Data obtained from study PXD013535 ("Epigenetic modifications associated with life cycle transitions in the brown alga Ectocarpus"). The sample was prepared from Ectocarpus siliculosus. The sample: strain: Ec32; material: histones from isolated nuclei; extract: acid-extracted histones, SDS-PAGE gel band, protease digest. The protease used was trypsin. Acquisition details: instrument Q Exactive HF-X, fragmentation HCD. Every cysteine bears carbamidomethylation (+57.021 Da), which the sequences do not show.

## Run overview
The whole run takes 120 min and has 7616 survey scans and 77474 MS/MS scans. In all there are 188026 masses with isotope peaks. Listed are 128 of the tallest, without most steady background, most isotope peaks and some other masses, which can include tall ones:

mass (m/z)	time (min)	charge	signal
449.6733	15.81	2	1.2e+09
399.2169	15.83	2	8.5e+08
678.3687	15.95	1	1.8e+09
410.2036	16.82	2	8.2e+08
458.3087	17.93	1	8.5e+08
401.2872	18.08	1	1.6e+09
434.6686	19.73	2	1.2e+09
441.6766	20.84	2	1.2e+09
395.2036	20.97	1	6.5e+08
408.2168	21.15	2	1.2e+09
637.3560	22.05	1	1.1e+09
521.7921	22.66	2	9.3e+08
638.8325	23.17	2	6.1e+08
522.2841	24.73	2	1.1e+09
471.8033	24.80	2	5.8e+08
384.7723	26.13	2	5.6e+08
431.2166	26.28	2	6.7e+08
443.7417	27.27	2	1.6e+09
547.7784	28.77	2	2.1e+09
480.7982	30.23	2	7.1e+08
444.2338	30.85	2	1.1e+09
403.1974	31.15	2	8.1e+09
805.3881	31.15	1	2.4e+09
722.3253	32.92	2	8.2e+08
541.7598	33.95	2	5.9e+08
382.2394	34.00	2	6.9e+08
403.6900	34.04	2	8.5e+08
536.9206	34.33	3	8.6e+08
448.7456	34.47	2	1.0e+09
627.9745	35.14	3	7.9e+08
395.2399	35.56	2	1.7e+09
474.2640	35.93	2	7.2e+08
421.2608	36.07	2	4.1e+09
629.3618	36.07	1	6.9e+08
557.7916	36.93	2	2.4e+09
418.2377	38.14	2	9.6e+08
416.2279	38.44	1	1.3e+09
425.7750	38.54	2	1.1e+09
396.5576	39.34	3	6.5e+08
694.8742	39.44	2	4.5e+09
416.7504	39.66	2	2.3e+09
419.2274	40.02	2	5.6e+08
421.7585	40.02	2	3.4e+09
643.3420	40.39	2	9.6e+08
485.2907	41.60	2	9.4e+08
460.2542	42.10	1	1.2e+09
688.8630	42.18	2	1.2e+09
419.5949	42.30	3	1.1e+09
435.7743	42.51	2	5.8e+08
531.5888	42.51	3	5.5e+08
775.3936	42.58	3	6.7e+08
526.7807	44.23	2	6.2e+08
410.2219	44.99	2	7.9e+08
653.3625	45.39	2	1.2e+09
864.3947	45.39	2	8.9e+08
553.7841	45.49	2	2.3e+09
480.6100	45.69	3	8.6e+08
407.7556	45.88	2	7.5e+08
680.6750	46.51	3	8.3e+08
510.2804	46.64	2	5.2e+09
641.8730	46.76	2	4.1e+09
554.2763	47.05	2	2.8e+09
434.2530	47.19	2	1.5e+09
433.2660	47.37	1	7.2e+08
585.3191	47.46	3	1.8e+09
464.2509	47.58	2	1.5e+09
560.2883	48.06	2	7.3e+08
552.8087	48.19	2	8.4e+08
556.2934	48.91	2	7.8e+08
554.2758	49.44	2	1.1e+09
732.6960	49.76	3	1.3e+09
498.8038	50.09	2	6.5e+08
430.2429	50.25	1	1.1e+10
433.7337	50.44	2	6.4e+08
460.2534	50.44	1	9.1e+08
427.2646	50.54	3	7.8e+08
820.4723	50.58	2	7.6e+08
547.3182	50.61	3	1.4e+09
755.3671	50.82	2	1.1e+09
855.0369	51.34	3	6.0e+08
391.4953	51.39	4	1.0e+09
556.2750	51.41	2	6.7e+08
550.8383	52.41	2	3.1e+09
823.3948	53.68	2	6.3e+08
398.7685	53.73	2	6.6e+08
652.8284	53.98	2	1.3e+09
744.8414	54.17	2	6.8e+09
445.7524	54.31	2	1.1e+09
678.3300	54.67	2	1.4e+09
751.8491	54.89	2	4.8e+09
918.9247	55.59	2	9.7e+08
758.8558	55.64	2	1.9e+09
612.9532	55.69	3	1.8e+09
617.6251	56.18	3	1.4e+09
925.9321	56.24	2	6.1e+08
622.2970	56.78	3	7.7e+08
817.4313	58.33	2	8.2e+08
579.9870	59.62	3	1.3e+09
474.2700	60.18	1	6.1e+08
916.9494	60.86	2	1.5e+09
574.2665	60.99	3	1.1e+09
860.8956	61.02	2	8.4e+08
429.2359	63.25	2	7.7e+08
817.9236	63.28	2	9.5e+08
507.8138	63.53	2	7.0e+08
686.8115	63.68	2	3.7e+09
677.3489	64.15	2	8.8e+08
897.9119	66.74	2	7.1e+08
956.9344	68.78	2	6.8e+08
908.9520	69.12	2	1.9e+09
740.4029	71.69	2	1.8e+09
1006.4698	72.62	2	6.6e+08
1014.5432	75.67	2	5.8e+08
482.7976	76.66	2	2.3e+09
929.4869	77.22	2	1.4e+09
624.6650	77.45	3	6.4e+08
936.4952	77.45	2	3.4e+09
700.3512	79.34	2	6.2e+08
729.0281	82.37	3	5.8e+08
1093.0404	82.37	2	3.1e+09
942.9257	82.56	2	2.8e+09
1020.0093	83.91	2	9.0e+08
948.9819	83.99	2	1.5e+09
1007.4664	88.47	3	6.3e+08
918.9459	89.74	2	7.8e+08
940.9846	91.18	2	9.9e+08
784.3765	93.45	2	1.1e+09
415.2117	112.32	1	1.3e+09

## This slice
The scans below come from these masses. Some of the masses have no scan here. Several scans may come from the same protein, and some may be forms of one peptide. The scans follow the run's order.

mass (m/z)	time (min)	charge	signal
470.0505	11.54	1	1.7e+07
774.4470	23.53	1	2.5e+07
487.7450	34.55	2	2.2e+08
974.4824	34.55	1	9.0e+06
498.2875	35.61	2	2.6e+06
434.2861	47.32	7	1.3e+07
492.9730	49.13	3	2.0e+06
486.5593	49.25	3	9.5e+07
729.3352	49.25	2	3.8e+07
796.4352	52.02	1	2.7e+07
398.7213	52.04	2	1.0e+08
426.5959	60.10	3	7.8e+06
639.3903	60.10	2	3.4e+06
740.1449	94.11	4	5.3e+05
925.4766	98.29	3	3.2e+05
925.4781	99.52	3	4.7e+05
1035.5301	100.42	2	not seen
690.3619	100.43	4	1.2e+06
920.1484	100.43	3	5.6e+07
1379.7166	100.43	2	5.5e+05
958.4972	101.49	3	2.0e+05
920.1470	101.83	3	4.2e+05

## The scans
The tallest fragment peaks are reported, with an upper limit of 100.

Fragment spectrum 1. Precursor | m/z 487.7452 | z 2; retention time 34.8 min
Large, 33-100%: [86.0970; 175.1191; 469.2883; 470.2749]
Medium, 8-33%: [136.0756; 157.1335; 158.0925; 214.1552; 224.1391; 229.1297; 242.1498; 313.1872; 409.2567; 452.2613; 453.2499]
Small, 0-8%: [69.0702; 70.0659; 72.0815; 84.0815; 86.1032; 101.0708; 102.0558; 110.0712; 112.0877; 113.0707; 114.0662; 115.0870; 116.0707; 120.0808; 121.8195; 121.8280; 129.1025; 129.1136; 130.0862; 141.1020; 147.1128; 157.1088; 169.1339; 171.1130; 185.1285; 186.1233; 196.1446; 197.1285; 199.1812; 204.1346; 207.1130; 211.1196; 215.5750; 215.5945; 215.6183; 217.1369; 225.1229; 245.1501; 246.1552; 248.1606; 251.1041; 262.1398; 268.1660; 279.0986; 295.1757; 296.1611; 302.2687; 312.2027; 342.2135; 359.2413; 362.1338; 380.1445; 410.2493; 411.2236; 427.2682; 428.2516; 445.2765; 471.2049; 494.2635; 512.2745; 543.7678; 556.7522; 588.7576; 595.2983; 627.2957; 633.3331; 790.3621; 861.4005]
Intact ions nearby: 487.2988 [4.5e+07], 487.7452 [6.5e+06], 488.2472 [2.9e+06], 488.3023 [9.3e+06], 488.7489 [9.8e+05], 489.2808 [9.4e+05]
Annotation: 84.0815 (K-NH3 immonium), 86.0970 (L/I immonium), 129.1025 (y1-H2O), 130.0862 (y1-NH3), 136.0756 (Y immonium), 147.1128 (y1), 157.1335 (a2), 185.1285 (b2), 248.1606 (y2), 411.2236 (y3), 494.2635 (y4-H2O), 512.2745 (y4), 627.2957 (y5), 790.3621 (y6), 861.4005 (y7)
Peptide candidates:
1. IAYDTYTK [99%]

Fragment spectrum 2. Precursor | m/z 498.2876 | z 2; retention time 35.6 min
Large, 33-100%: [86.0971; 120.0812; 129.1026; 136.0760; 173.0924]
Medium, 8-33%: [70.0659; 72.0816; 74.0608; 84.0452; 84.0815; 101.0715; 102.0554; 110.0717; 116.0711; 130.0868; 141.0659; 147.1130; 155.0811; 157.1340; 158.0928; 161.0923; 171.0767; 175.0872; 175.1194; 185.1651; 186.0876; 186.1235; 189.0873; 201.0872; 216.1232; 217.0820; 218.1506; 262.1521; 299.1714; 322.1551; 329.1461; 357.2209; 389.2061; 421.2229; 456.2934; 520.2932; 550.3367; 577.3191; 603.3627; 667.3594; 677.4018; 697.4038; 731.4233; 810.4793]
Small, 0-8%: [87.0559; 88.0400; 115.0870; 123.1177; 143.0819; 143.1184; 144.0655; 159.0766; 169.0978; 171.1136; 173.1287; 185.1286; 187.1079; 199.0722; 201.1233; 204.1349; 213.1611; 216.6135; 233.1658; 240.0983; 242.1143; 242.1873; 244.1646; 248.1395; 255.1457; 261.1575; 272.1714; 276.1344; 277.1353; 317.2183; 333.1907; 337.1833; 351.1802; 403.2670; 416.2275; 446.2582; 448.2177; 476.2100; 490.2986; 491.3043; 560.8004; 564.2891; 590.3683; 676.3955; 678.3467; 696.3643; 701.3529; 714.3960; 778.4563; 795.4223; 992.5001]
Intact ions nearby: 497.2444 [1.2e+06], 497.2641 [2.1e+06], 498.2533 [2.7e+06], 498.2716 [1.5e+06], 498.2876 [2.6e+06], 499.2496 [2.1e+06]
Annotation: 84.0815 (K-NH3 immonium), 86.0971 (L/I immonium), 87.0559 (a1), 120.0812 (F immonium), 129.1026 (y1-H2O), 130.0868 (y1-NH3), 147.1130 (y1), 158.0928 (a2), 186.0876 (b2), 201.1233 (y2-NH3), 218.1506 (y2), 299.1714 (b3), 333.1907 (internal FGK), 403.2670 (y4), 416.2275 (b8-H2O^2), 550.3367 (y5), 697.4038 (y6)
Peptide candidates:
1. NALFFGKAK [99%]
Further peaks fit a co-eluting peptide: AEQFVVM(+15.99)R (2+, m/z 498.25): 175.1194 (y1), 201.0872 (b2), 322.1551 (y2), 329.1461 (b3), 421.2229 (y3), 520.2932 (y4), 667.3594 (y5), 795.4223 (y6)

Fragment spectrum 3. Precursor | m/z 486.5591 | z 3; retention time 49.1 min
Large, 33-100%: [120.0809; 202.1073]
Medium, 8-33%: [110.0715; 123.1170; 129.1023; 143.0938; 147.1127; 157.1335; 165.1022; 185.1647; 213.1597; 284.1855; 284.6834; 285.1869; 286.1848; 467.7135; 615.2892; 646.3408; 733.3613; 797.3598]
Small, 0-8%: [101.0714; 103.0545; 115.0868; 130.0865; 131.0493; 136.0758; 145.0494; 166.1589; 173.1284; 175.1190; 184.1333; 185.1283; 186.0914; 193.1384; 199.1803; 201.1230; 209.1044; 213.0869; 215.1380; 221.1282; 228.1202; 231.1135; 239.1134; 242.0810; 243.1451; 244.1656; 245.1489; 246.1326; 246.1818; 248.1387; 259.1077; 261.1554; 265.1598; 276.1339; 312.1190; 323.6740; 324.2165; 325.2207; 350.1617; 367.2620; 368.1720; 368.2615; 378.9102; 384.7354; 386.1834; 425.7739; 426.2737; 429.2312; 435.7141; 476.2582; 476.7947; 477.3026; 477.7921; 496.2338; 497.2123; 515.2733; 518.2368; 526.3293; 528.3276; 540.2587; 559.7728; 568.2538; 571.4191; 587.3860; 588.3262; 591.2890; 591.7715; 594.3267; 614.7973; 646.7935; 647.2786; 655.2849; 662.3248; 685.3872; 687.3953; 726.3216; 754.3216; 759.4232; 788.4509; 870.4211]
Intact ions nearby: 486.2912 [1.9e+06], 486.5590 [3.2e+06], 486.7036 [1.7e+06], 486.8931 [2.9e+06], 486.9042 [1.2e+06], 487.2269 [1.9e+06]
Annotation: 101.0714 (Q immonium), 110.0715 (H immonium), 120.0809 (F immonium), 175.1190 (y1), 248.1387 (a2), 259.1077 (b2-NH3), 276.1339 (b2), 368.1720 (internal FTH-H2O), 386.1834 (internal FTH), 435.7141 (y8-CH4SO^2), 467.7135 (y8^2), 476.2582 (y4-CH4SO), 518.2368 (y9^2), 540.2587 (y4), 559.7728 (y10-CH4SO^2), 591.2890 (y5-CH4SO), 591.7715 (y10^2), 646.7935 (y11-H2O^2), 655.2849 (y5), 662.3248 (y6-CH4SO), 726.3216 (y6), 733.3613 (y7-CH4SO), 797.3598 (y7), 870.4211 (y8-CH4SO)
Peptide candidates:
1. FQFTHAADFM(+15.99)AR [99%]

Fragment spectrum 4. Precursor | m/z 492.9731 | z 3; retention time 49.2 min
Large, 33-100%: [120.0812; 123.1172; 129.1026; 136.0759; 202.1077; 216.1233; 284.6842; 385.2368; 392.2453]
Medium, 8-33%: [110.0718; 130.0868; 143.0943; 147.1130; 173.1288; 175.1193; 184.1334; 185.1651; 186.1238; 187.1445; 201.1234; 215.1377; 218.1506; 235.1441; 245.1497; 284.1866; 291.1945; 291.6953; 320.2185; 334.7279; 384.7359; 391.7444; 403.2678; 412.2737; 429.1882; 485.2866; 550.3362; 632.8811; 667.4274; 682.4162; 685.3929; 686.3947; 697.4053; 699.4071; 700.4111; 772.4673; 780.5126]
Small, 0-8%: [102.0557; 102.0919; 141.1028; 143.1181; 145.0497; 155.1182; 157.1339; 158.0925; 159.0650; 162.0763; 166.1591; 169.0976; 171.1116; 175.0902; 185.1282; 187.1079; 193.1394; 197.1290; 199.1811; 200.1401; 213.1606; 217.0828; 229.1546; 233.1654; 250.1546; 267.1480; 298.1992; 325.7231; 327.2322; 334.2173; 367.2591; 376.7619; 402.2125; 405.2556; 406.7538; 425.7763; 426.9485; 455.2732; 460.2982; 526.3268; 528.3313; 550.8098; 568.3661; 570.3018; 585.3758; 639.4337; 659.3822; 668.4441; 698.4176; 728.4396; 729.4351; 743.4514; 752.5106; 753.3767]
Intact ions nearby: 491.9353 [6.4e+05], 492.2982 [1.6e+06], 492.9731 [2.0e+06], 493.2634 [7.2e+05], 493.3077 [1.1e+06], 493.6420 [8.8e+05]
Relative to scan 2, this peptide measures about 481.34 Da heavier. Shared peaks include scan 2's y1, y2, y4, y5 and y6. Shifted by that mass: scan 2's b2 to 667.4274 (b6 here), b3 to 780.5126 (b7 here).
Annotation: 120.0812 (F immonium), 129.1026 (y1-H2O), 130.0868 (y1-NH3), 147.1130 (y1), 185.1651 (a2), 200.1401 (y2-H2O), 201.1234 (y2-NH3), 213.1606 (b2), 218.1506 (y2), 233.1654 (b4-NH3^2), 334.2173 (b6^2), 403.2678 (y4), 550.3362 (y5), 632.8811 (y11^2), 639.4337 (a6), 667.4274 (b6), 682.4162 (y12^2), 697.4053 (y6), 780.5126 (b7)
Peptide candidates:
1. IVIRNALFFGKAK [99%]

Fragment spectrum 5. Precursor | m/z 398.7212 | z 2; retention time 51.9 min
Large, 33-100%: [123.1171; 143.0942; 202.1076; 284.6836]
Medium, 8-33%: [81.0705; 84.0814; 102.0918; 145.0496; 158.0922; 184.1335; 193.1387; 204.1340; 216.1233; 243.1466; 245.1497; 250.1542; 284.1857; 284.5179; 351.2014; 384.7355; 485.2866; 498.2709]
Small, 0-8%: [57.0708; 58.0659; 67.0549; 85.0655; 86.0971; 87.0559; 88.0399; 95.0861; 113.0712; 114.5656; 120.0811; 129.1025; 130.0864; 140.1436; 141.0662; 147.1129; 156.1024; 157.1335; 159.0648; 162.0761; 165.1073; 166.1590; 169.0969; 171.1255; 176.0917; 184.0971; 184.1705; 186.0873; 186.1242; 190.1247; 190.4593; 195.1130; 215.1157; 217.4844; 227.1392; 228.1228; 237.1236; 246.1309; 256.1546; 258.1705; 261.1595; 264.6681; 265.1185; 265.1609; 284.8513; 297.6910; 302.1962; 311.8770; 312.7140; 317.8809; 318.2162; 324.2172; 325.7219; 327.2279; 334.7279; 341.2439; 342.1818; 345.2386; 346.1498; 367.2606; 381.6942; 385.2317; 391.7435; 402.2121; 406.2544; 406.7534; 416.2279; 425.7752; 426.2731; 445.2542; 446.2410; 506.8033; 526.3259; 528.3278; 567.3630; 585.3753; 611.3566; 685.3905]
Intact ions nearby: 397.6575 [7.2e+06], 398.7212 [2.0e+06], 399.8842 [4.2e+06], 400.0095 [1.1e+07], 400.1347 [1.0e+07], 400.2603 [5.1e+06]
Against scan 2, the neutral mass is about 199.13 Da lighter. Shared peaks include that scan's b2 and y1. Moved by the same mass: that scan's y4 to 204.1340 (y2 here), y5 to 351.2014 (y3 here), y6 to 498.2709 (y4 here).
Annotation: 84.0814 (K-NH3 immonium), 86.0971 (L/I immonium), 87.0559 (a1), 120.0811 (F immonium), 129.1025 (y1-H2O), 130.0864 (y1-NH3), 147.1129 (y1), 158.0922 (a2), 186.0873 (b2), 186.1242 (y2-H2O), 204.1340 (y2), 351.2014 (y3), 446.2410 (b4), 498.2709 (y4), 611.3566 (y5)
Peptide candidates:
1. NALFFGK [90%]

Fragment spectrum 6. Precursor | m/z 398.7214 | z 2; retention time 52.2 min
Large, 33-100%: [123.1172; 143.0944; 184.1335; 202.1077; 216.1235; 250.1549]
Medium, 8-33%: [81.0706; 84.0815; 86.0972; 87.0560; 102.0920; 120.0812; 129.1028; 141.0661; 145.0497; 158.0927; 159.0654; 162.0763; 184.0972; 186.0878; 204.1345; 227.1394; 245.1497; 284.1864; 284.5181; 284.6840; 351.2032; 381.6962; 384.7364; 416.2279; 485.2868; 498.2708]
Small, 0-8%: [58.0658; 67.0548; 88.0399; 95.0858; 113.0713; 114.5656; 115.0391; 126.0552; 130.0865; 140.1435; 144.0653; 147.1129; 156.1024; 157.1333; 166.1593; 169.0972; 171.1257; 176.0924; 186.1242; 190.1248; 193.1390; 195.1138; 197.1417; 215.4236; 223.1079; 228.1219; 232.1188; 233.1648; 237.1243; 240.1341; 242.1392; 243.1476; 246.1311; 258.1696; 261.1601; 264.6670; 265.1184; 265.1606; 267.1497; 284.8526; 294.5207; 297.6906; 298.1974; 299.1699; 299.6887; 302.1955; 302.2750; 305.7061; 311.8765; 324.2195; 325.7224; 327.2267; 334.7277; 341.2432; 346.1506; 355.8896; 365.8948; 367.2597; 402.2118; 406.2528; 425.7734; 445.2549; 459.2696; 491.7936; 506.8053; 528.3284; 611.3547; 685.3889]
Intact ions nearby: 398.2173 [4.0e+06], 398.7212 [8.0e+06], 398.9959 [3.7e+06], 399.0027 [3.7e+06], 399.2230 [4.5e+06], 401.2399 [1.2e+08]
The same precursor as scan 5 and at about the same time. Recurring here: scan 5's b2, y1, y2, y3, y4 and y5.
Annotation: 84.0815 (K-NH3 immonium), 86.0972 (L/I immonium), 87.0560 (a1), 120.0812 (F immonium), 129.1028 (y1-H2O), 130.0865 (y1-NH3), 147.1129 (y1), 158.0927 (a2), 186.0878 (b2), 186.1242 (y2-H2O), 204.1345 (y2), 299.1699 (b3), 351.2032 (y3), 498.2708 (y4), 611.3547 (y5)
Peptide candidates:
1. NALFFGK [90%]

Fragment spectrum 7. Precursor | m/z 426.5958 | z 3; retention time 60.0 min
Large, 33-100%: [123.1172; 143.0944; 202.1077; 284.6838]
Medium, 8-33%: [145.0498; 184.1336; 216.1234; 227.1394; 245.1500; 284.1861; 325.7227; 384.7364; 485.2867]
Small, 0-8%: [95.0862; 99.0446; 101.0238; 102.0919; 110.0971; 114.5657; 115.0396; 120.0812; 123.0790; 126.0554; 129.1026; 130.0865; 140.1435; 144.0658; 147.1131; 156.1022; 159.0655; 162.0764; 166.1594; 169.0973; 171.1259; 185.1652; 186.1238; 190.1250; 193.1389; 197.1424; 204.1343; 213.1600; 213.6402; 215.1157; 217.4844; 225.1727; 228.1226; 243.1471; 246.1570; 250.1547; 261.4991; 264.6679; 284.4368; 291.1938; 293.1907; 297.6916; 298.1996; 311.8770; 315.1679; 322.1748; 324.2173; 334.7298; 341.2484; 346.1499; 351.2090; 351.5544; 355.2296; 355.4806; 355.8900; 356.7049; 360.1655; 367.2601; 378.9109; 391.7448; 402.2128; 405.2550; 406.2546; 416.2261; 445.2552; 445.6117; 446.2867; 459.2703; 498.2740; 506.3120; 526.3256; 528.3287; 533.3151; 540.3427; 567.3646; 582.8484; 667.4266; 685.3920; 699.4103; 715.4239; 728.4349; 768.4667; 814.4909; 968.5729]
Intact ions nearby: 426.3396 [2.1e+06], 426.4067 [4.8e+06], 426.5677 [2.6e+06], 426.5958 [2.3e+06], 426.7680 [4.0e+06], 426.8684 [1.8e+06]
Against scan 4, this peptide measures about 199.13 Da lighter. The peaks in common include that scan's b2, b6 and y1. Moved by the same mass, divided by the ion's charge: scan 4's y4 to 204.1343 (y2 here), y6 to 498.2740 (y4 here), y11^2 to 533.3151 (y9^2 here), y12^2 to 582.8484 (y10^2 here).
Annotation: 120.0812 (F immonium), 129.1026 (y1-H2O), 130.0865 (y1-NH3), 147.1131 (y1), 185.1652 (a2), 186.1238 (y2-H2O), 204.1343 (y2), 213.1600 (b2), 498.2740 (y4), 533.3151 (y9^2), 582.8484 (y10^2), 667.4266 (b6)
Peptide candidates:
1. IVIRNALFFGK [90%]

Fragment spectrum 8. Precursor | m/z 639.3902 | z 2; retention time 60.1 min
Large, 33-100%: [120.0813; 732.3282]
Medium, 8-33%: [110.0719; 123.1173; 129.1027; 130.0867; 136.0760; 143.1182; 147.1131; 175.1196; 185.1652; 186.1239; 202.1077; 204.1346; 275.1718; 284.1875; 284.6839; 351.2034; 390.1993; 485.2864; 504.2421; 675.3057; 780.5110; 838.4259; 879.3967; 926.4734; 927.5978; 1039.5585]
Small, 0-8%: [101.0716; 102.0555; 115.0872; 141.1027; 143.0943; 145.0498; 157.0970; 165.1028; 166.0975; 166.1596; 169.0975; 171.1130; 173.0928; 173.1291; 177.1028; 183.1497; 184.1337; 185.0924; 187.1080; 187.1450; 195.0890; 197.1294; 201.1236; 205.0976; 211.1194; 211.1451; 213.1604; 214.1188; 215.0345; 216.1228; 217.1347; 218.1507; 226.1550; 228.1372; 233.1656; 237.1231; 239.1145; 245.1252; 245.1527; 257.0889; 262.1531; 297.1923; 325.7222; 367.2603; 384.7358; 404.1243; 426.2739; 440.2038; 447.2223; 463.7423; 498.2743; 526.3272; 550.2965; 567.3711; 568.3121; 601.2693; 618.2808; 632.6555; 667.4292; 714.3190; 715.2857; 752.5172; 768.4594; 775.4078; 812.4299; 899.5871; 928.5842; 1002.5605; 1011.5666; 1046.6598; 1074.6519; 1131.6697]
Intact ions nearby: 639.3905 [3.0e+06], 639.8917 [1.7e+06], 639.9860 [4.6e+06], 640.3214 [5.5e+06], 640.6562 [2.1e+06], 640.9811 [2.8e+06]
Same neutral mass as scan 7, in a different charge state and at about the same time. Recurring here: that scan's b2, b6, y1, y2 and y4.
Annotation: 120.0813 (F immonium), 129.1027 (y1-H2O), 130.0867 (y1-NH3), 147.1131 (y1), 185.1652 (a2), 186.1239 (y2-H2O), 187.1080 (y2-NH3), 204.1346 (y2), 213.1604 (b2), 351.2034 (y3), 498.2743 (y4), 667.4292 (b6), 752.5172 (a7), 780.5110 (b7), 1046.6598 (a9), 1074.6519 (b9), 1131.6697 (b10)
Peptide candidates:
1. IVIRNALFFGK [99%]

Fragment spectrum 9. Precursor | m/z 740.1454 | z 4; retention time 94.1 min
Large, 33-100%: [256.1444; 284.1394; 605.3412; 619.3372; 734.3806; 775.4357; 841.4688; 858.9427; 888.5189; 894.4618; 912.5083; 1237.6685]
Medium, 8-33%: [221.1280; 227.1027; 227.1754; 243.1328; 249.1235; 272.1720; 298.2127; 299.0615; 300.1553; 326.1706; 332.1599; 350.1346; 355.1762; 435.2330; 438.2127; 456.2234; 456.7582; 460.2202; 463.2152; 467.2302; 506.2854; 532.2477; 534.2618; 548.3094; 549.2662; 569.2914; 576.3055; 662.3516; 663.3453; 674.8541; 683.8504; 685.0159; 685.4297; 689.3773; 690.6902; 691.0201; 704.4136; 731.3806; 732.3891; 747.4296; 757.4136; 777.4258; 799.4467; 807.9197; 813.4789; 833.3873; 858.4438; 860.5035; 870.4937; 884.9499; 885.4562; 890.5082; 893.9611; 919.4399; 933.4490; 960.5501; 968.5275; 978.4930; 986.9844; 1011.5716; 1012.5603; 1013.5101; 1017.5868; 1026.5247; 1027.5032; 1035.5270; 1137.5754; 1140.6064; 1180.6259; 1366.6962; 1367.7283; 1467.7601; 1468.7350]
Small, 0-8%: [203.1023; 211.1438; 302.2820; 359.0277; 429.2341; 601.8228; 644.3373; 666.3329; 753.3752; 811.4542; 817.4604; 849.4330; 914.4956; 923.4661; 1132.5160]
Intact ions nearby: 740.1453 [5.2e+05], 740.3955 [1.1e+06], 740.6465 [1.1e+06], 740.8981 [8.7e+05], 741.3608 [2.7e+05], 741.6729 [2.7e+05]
Annotation: 211.1438 (internal IP), 221.1280 (internal TF-CO), 227.1027 (internal EP), 227.1754 (internal LL), 249.1235 (internal TF), 256.1444 (internal PW-CO), 272.1720 (y2), 284.1394 (internal PW), 300.1553 (internal EVA), 326.1706 (internal PEV), 350.1346 (internal FSD), 355.1762 (internal PWA), 429.2341 (internal SDLL), 435.2330 (y3), 456.2234 (internal PWAT), 456.7582 (y8^2), 506.2854 (y9^2), 532.2477 (b5-NH3), 549.2662 (b5), 605.3412 (y5), 619.3372 (y11^2), 644.3373 (b6-H2O), 662.3516 (b6), 674.8541 (y12-H2O^2), 683.8504 (y12^2), 690.6902 (y18^3), 691.0201 (y18^3+i), 704.4136 (y6), 734.3806 (y13^2), 757.4136 (b7-H2O), 775.4357 (b7), 807.9197 (y14^2), 841.4688 (y7), 849.4330 (y15-H2O^2), 858.4438 (y15^2), 858.9427 (y15^2+i), 884.9499 (y16-H2O^2), 885.4562 (y16-NH3^2), 888.5189 (b8), 893.9611 (y16^2), 894.4618 (y16^2+i), 912.5083 (y8), 978.4930 (y17-NH3^2), 1011.5716 (y9), 1026.5247 (y18-H2O^2), 1035.5270 (y18^2), 1140.6064 (y10), 1237.6685 (y11), 1366.6962 (y12), 1467.7601 (y13)
Peptide candidates:
1. AKFSDLLIPWATFTEPEVAHVGLYPR [99%]

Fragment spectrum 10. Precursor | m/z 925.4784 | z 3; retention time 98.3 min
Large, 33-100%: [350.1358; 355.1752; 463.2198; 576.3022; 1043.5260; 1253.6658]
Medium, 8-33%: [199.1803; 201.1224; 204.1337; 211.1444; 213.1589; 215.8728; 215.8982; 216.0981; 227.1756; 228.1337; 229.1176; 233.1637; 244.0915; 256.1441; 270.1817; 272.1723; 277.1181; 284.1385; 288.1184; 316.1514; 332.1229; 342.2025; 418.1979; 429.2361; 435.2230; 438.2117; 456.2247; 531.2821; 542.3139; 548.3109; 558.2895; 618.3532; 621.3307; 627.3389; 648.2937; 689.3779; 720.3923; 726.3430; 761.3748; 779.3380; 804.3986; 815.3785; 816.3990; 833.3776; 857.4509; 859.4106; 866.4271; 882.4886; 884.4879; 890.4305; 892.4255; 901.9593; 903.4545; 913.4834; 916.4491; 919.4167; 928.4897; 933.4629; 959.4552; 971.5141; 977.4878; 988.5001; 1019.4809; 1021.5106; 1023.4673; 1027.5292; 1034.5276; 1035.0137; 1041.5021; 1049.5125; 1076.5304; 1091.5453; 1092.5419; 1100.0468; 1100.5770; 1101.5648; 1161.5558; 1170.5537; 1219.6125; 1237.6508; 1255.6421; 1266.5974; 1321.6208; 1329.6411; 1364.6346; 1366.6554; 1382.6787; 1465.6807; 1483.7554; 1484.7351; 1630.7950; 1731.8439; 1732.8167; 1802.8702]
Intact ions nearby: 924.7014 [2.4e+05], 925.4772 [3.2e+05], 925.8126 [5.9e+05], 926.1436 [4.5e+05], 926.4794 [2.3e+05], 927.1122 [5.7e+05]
Annotation: none
Peptide candidates: unknown

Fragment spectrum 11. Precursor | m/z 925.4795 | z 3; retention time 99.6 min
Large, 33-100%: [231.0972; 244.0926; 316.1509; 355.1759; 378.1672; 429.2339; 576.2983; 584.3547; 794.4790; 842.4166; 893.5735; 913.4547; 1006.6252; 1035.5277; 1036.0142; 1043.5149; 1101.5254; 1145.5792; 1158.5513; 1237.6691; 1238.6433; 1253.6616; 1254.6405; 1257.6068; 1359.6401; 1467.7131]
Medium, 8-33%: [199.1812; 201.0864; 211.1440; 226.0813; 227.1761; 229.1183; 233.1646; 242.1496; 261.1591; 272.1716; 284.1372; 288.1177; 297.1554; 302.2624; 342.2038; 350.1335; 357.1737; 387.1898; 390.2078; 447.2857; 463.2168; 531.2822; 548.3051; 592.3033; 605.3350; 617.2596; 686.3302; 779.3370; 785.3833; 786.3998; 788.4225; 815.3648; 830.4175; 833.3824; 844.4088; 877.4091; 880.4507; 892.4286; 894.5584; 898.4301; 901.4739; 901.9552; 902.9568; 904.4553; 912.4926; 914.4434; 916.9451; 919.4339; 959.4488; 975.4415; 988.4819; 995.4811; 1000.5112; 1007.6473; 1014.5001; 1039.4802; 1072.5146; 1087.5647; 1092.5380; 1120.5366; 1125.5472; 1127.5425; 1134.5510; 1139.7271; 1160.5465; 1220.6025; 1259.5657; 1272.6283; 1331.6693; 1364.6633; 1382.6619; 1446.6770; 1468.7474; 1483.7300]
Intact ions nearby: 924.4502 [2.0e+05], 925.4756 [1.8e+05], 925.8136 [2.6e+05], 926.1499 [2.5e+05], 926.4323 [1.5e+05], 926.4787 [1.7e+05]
Annotation: 272.1716 (y2), 350.1335 (b3), 463.2168 (b4), 531.2822 (y4-NH3), 548.3051 (a5), 576.2983 (b5), 605.3350 (y5), 901.9552 (y16^2), 912.4926 (y8), 1036.0142 (b18^2), 1043.5149 (y18^2), 1253.6616 (y11), 1483.7300 (y13)
Peptide candidates:
1. FSDLLIPWATFTEP(+15.99)EVAHVGLYPR [25%]
2. FSDLLIPWATFTEPEVAH(+15.99)VGLYPR [10%]
3. something else [65%]
Too few site-determining ions to place the modification firmly.

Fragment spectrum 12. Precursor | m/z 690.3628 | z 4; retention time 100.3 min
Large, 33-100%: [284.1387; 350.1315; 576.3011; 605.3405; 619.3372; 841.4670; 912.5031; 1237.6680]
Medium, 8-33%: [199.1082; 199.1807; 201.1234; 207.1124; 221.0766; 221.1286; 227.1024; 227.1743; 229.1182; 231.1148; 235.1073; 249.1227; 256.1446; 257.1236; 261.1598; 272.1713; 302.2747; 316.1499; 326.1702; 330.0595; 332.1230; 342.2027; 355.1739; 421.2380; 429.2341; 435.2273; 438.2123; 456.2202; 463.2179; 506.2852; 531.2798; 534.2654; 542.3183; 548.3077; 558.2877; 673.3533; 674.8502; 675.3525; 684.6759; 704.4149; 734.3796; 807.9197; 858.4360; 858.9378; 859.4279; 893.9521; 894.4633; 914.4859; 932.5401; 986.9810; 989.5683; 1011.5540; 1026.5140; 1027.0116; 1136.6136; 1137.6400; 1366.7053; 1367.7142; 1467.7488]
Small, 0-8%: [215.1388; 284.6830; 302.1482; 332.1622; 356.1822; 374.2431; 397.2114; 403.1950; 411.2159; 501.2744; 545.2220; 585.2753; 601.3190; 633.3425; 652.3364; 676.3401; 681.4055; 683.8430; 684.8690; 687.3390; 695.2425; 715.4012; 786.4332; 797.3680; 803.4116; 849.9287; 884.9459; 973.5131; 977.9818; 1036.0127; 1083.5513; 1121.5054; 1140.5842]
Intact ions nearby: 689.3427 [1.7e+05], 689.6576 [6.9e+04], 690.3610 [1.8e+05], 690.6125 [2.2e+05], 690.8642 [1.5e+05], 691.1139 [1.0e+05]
Relative to scan 9, this peptide measures about 199.13 Da lighter. Shared peaks include scan 9's y11, y11^2, y12, y13, y13^2, y14^2, y15^2 and y16^2. Shifted by that mass: that scan's b5 to 350.1315 (b3 here), b6 to 463.2179 (b4 here), b7 to 576.3011 (b5 here).
Annotation: 199.1082 (internal EP-CO), 199.1807 (internal LL-CO), 201.1234 (internal DL-CO), 207.1124 (a2), 221.1286 (internal TF-CO), 227.1024 (internal EP), 227.1743 (internal LL), 229.1182 (internal DL), 235.1073 (b2), 249.1227 (internal TF), 256.1446 (internal PW-CO), 272.1713 (y2), 284.1387 (internal PW), 316.1499 (internal SDL), 326.1702 (internal PEV), 332.1230 (b3-H2O), 342.2027 (internal DLL), 350.1315 (b3), 355.1739 (internal PWA), 421.2380 (y7^2), 429.2341 (internal SDLL), 435.2273 (y3), 456.2202 (internal PWAT), 463.2179 (b4), 506.2852 (y9^2), 534.2654 (internal PEVAH), 548.3077 (a5), 558.2877 (b5-H2O), 576.3011 (b5), 605.3405 (y5), 619.3372 (y11^2), 674.8502 (y12-H2O^2), 675.3525 (y12-NH3^2), 704.4149 (y6), 734.3796 (y13^2), 786.4332 (b7), 807.9197 (y14^2), 841.4670 (y7), 849.9287 (y15-NH3^2), 858.4360 (y15^2), 858.9378 (y15^2+i), 884.9459 (y16-H2O^2), 893.9521 (y16^2), 912.5031 (y8), 977.9818 (y17-H2O^2), 986.9810 (y17^2), 1011.5540 (y9), 1026.5140 (y18-H2O^2), 1027.0116 (y18-NH3^2), 1083.5513 (y19-NH3^2), 1237.6680 (y11), 1366.7053 (y12), 1367.7142 (y12+i), 1467.7488 (y13)
Peptide candidates:
1. FSDLLIPWATFTEPEVAHVGLYPR [99%]

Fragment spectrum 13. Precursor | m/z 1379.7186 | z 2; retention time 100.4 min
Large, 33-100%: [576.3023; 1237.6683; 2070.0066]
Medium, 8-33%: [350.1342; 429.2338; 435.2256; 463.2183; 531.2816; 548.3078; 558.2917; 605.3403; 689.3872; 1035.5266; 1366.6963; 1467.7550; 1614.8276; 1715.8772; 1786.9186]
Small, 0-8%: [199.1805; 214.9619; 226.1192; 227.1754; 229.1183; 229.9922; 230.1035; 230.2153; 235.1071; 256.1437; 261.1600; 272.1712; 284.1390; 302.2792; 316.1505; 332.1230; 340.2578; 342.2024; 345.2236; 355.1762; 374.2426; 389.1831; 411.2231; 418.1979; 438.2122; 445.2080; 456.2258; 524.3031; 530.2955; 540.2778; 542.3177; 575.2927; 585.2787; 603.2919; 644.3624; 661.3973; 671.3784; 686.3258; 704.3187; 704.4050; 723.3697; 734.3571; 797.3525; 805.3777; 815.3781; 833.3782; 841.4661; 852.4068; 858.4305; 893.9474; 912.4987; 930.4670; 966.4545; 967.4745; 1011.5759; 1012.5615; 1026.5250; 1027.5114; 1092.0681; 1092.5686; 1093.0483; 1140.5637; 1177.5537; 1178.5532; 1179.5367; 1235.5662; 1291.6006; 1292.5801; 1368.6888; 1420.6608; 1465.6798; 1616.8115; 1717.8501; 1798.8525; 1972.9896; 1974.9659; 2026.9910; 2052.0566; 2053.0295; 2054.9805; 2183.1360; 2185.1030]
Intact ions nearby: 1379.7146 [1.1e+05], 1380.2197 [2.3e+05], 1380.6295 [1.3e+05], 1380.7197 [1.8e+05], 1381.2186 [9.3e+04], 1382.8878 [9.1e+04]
Same neutral mass as scan 12, in a different charge state and at about the same time. Shared peaks include that scan's y6, y7, y8, y9, y11, y12, y13 and y15^2.
Annotation: 199.1805 (internal LL-CO), 227.1754 (internal LL), 229.1183 (internal DL), 235.1071 (b2), 256.1437 (internal PW-CO), 272.1712 (y2), 284.1390 (internal PW), 316.1505 (internal SDL), 332.1230 (b3-H2O), 340.2578 (internal LLI), 342.2024 (internal DLL), 350.1342 (b3), 355.1762 (internal PWA), 429.2338 (internal SDLL), 435.2256 (a4), 445.2080 (b4-H2O), 456.2258 (internal PWAT), 463.2183 (b4), 548.3078 (a5), 558.2917 (b5-H2O), 576.3023 (b5), 603.2919 (internal PWATF), 605.3403 (y5), 671.3784 (b6-H2O), 689.3872 (b6), 704.4050 (y6), 841.4661 (y7), 858.4305 (y15^2), 912.4987 (y8), 1011.5759 (y9), 1026.5250 (y18-H2O^2), 1035.5266 (y18^2), 1092.0681 (y19^2), 1092.5686 (y19^2+i), 1237.6683 (y11), 1366.6963 (y12), 1467.7550 (y13), 1614.8276 (y14), 1715.8772 (y15), 1786.9186 (y16), 1972.9896 (y17), 2053.0295 (y18-NH3), 2183.1360 (y19)
Peptide candidates:
1. FSDLLIPWATFTEPEVAHVGLYPR [99%]

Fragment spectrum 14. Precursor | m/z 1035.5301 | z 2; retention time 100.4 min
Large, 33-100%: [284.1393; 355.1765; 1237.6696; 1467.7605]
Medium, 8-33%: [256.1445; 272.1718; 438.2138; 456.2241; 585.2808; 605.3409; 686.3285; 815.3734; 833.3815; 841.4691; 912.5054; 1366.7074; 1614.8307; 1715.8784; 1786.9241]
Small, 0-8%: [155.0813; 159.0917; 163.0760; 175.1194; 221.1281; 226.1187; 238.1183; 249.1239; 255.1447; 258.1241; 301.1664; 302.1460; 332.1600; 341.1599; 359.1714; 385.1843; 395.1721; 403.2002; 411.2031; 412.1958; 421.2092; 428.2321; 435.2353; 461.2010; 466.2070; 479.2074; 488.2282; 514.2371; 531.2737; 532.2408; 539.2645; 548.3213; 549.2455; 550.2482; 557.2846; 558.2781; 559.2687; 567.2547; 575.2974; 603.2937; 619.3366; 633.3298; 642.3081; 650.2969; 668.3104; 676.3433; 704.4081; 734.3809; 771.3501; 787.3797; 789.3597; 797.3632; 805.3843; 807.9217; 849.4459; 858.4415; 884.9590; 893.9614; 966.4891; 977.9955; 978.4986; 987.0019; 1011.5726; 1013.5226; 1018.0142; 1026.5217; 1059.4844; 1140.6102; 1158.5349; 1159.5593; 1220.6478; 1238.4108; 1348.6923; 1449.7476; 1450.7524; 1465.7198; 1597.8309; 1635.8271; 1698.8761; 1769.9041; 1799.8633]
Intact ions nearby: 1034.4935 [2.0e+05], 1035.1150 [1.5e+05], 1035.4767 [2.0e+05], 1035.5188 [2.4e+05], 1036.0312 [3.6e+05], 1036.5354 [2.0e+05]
Compared with scan 12, this peptide measures about 688.38 Da lighter. The peaks in common include that scan's y11^2, y12, y13, y13^2, y14^2, y15^2, y16^2 and y17^2.
Annotation: 159.0917 (W immonium), 175.1194 (y1), 221.1281 (internal TF-CO), 249.1239 (internal TF), 255.1447 (y2-NH3), 256.1445 (a2), 258.1241 (internal WA), 272.1718 (y2), 284.1393 (b2), 341.1599 (internal WAT-H2O), 355.1765 (b3), 359.1714 (internal WAT), 421.2092 (internal ATFT), 428.2321 (a4), 435.2353 (y3), 438.2138 (b4-H2O), 456.2241 (b4), 548.3213 (y4), 575.2974 (a5), 585.2808 (b5-H2O), 603.2937 (b5), 605.3409 (y5), 619.3366 (y11^2), 686.3285 (b6-H2O), 704.4081 (y6), 734.3809 (y13^2), 805.3843 (a7), 807.9217 (y14^2), 815.3734 (b7-H2O), 833.3815 (b7), 841.4691 (y7), 858.4415 (y15^2), 884.9590 (y16-H2O^2), 893.9614 (y16^2), 912.5054 (y8), 977.9955 (y17-H2O^2), 978.4986 (y17-H2O^2+i), 987.0019 (y17^2), 1011.5726 (y9), 1026.5217 (prec-H2O^2), 1059.4844 (b9), 1140.6102 (y10), 1220.6478 (y11-NH3), 1237.6696 (y11), 1348.6923 (y12-H2O), 1366.7074 (y12), 1449.7476 (y13-H2O), 1450.7524 (y13-H2O+i), 1465.7198 (b13), 1467.7605 (y13), 1614.8307 (y14), 1635.8271 (b15), 1715.8784 (y15), 1786.9241 (y16)
Peptide candidates:
1. PWATFTEPEVAHVGLYPR [99%]

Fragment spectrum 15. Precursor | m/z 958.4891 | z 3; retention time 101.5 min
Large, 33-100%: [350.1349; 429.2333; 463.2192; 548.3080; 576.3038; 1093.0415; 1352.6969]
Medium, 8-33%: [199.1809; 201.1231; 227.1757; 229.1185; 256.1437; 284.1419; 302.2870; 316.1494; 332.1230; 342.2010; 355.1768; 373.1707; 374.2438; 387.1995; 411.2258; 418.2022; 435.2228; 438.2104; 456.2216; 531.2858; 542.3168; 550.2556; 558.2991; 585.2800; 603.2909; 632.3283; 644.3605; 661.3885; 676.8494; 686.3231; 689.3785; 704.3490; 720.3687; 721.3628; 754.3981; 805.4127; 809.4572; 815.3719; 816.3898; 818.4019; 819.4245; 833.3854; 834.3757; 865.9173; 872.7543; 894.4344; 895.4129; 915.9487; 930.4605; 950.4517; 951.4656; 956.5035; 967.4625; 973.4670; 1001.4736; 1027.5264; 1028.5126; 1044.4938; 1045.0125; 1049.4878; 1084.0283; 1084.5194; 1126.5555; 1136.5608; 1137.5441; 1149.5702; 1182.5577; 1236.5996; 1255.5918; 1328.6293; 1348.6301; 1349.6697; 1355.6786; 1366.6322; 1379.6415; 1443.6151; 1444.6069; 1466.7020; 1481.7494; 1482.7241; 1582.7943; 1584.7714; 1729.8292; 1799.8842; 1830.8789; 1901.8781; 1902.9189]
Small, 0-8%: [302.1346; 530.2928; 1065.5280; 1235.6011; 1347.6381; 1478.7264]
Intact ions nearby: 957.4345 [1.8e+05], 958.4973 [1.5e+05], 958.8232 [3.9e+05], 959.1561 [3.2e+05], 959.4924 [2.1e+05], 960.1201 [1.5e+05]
Compared with scan 13, this peptide measures about 115.02 Da heavier. The peaks in common include that scan's b3, b4, b5 and b6. Shifted by that mass: that scan's y2 to 387.1995 (y3 here), y5 to 720.3687 (y6 here), y6 to 819.4245 (y7 here), y7 to 956.5035 (y8 here), y8 to 1027.5264 (y9 here).
Annotation: 199.1809 (internal LL-CO), 201.1231 (internal DL-CO), 227.1757 (internal LL), 229.1185 (internal DL), 316.1494 (internal SDL), 332.1230 (b3-H2O), 342.2010 (internal DLL), 350.1349 (b3), 355.1768 (internal PWA), 387.1995 (y3), 429.2333 (internal SDLL), 435.2228 (a4), 456.2216 (internal PWAT), 463.2192 (b4), 548.3080 (a5), 550.2556 (y4), 558.2991 (b5-H2O), 576.3038 (b5), 603.2909 (internal PWATF), 661.3885 (a6), 676.8494 (y12^2), 689.3785 (b6), 720.3687 (y6), 819.4245 (y7), 915.9487 (y16^2), 951.4656 (y17^2), 956.5035 (y8), 1027.5264 (y9), 1044.4938 (y18^2), 1084.0283 (y19-H2O^2), 1084.5194 (y19-NH3^2), 1093.0415 (y19^2), 1149.5702 (y20^2), 1352.6969 (y12), 1481.7494 (y13), 1582.7943 (y14), 1729.8292 (y15), 1830.8789 (y16)
Peptide candidates:
1. FSDLLIPWATFTEPEVAHVGLYPRD [99%]

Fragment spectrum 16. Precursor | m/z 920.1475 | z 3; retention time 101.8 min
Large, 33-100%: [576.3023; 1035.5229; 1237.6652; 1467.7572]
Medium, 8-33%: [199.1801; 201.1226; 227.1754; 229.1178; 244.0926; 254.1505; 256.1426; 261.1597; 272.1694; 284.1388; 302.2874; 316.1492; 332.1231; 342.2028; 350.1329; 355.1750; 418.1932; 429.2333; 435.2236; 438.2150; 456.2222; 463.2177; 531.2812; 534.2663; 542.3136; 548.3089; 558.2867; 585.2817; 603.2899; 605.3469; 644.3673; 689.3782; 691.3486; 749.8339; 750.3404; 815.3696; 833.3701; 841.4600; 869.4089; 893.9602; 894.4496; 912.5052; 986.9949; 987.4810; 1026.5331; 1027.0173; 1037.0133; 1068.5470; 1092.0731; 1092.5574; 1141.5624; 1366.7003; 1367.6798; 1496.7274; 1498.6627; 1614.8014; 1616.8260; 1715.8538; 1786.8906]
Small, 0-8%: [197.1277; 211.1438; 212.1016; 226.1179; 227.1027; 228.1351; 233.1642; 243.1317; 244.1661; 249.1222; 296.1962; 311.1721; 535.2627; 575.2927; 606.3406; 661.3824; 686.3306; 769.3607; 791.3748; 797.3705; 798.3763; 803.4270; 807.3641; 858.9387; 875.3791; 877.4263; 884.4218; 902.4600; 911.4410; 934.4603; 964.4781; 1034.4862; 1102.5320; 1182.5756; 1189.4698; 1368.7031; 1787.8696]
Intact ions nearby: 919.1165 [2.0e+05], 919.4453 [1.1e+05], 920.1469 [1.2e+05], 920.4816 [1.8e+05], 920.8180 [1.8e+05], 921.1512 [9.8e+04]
The same neutral mass as scan 12, at another charge, but 2 min later. Recurring here: scan 12's y5, y7, y8, y11, y12, y13, y16^2 and y17^2.
Annotation: 199.1801 (internal LL-CO), 201.1226 (internal DL-CO), 211.1438 (internal IP), 227.1027 (internal EP), 227.1754 (internal LL), 229.1178 (internal DL), 249.1222 (internal TF), 256.1426 (internal PW-CO), 272.1694 (y2), 284.1388 (internal PW), 316.1492 (internal SDL), 332.1231 (b3-H2O), 342.2028 (internal DLL), 350.1329 (b3), 355.1750 (internal PWA), 429.2333 (internal SDLL), 435.2236 (a4), 456.2222 (internal PWAT), 463.2177 (b4), 534.2663 (internal PEVAH), 548.3089 (y4), 558.2867 (b5-H2O), 576.3023 (b5), 603.2899 (internal PWATF), 605.3469 (y5), 689.3782 (b6), 841.4600 (y7), 893.9602 (y16^2), 912.5052 (y8), 986.9949 (y17^2), 1026.5331 (y18-H2O^2), 1027.0173 (y18-NH3^2), 1035.5229 (y18^2), 1068.5470 (b19-H2O^2), 1092.0731 (y19^2), 1237.6652 (y11), 1366.7003 (y12), 1467.7572 (y13), 1614.8014 (y14), 1715.8538 (y15), 1786.8906 (y16)
Peptide candidates:
1. FSDLLIPWATFTEPEVAHVGLYPR [99%]

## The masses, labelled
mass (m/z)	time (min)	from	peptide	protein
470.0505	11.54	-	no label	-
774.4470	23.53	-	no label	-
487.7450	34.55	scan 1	IAYDTYTK	Mercuric reductase A (D7G9I3)
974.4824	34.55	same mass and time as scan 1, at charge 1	IAYDTYTK	Mercuric reductase A (D7G9I3)
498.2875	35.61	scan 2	NALFFGKAK	Mercuric reductase A (D7G9I3)
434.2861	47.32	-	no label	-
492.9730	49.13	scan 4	IVIRNALFFGKAK	Mercuric reductase A (D7G9I3)
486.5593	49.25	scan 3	FQFTHAADFM(+15.99)AR	Mercuric reductase A (D7G9I3)
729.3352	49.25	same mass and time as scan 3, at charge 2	FQFTHAADFM(+15.99)AR	Mercuric reductase A (D7G9I3)
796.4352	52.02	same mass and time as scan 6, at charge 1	NALFFGK	Mercuric reductase A (D7G9I3)
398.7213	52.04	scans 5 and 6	NALFFGK	Mercuric reductase A (D7G9I3)
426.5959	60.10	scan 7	IVIRNALFFGK	Mercuric reductase A (D7G9I3)
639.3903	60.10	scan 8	IVIRNALFFGK	Mercuric reductase A (D7G9I3)
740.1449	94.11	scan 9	AKFSDLLIPWATFTEPEVAHVGLYPR	Mercuric reductase A (D7G9I3)
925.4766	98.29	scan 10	no label	-
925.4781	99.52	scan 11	FSDLLIPWATFTEP(+15.99)EVAHVGLYPR (only a guess)	Mercuric reductase A (D7G9I3), if the peptide is right
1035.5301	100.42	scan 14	PWATFTEPEVAHVGLYPR	Mercuric reductase A (D7G9I3)
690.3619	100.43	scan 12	FSDLLIPWATFTEPEVAHVGLYPR	Mercuric reductase A (D7G9I3)
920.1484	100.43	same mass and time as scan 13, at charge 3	FSDLLIPWATFTEPEVAHVGLYPR	Mercuric reductase A (D7G9I3)
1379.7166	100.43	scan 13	FSDLLIPWATFTEPEVAHVGLYPR	Mercuric reductase A (D7G9I3)
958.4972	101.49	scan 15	FSDLLIPWATFTEPEVAHVGLYPRD	Mercuric reductase A (D7G9I3)
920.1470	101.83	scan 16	FSDLLIPWATFTEPEVAHVGLYPR	Mercuric reductase A (D7G9I3)

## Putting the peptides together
- Scans 1, 2, 3, 4, 5, 6, 7, 8, 9, 12, 13, 14, 15 and 16: 10 peptides of Mercuric reductase A (Esi_0098_0083, D7G9I3). These scans cover residues 236-285 and 291-298 of its 399 residues. Scan 11 may belong here too.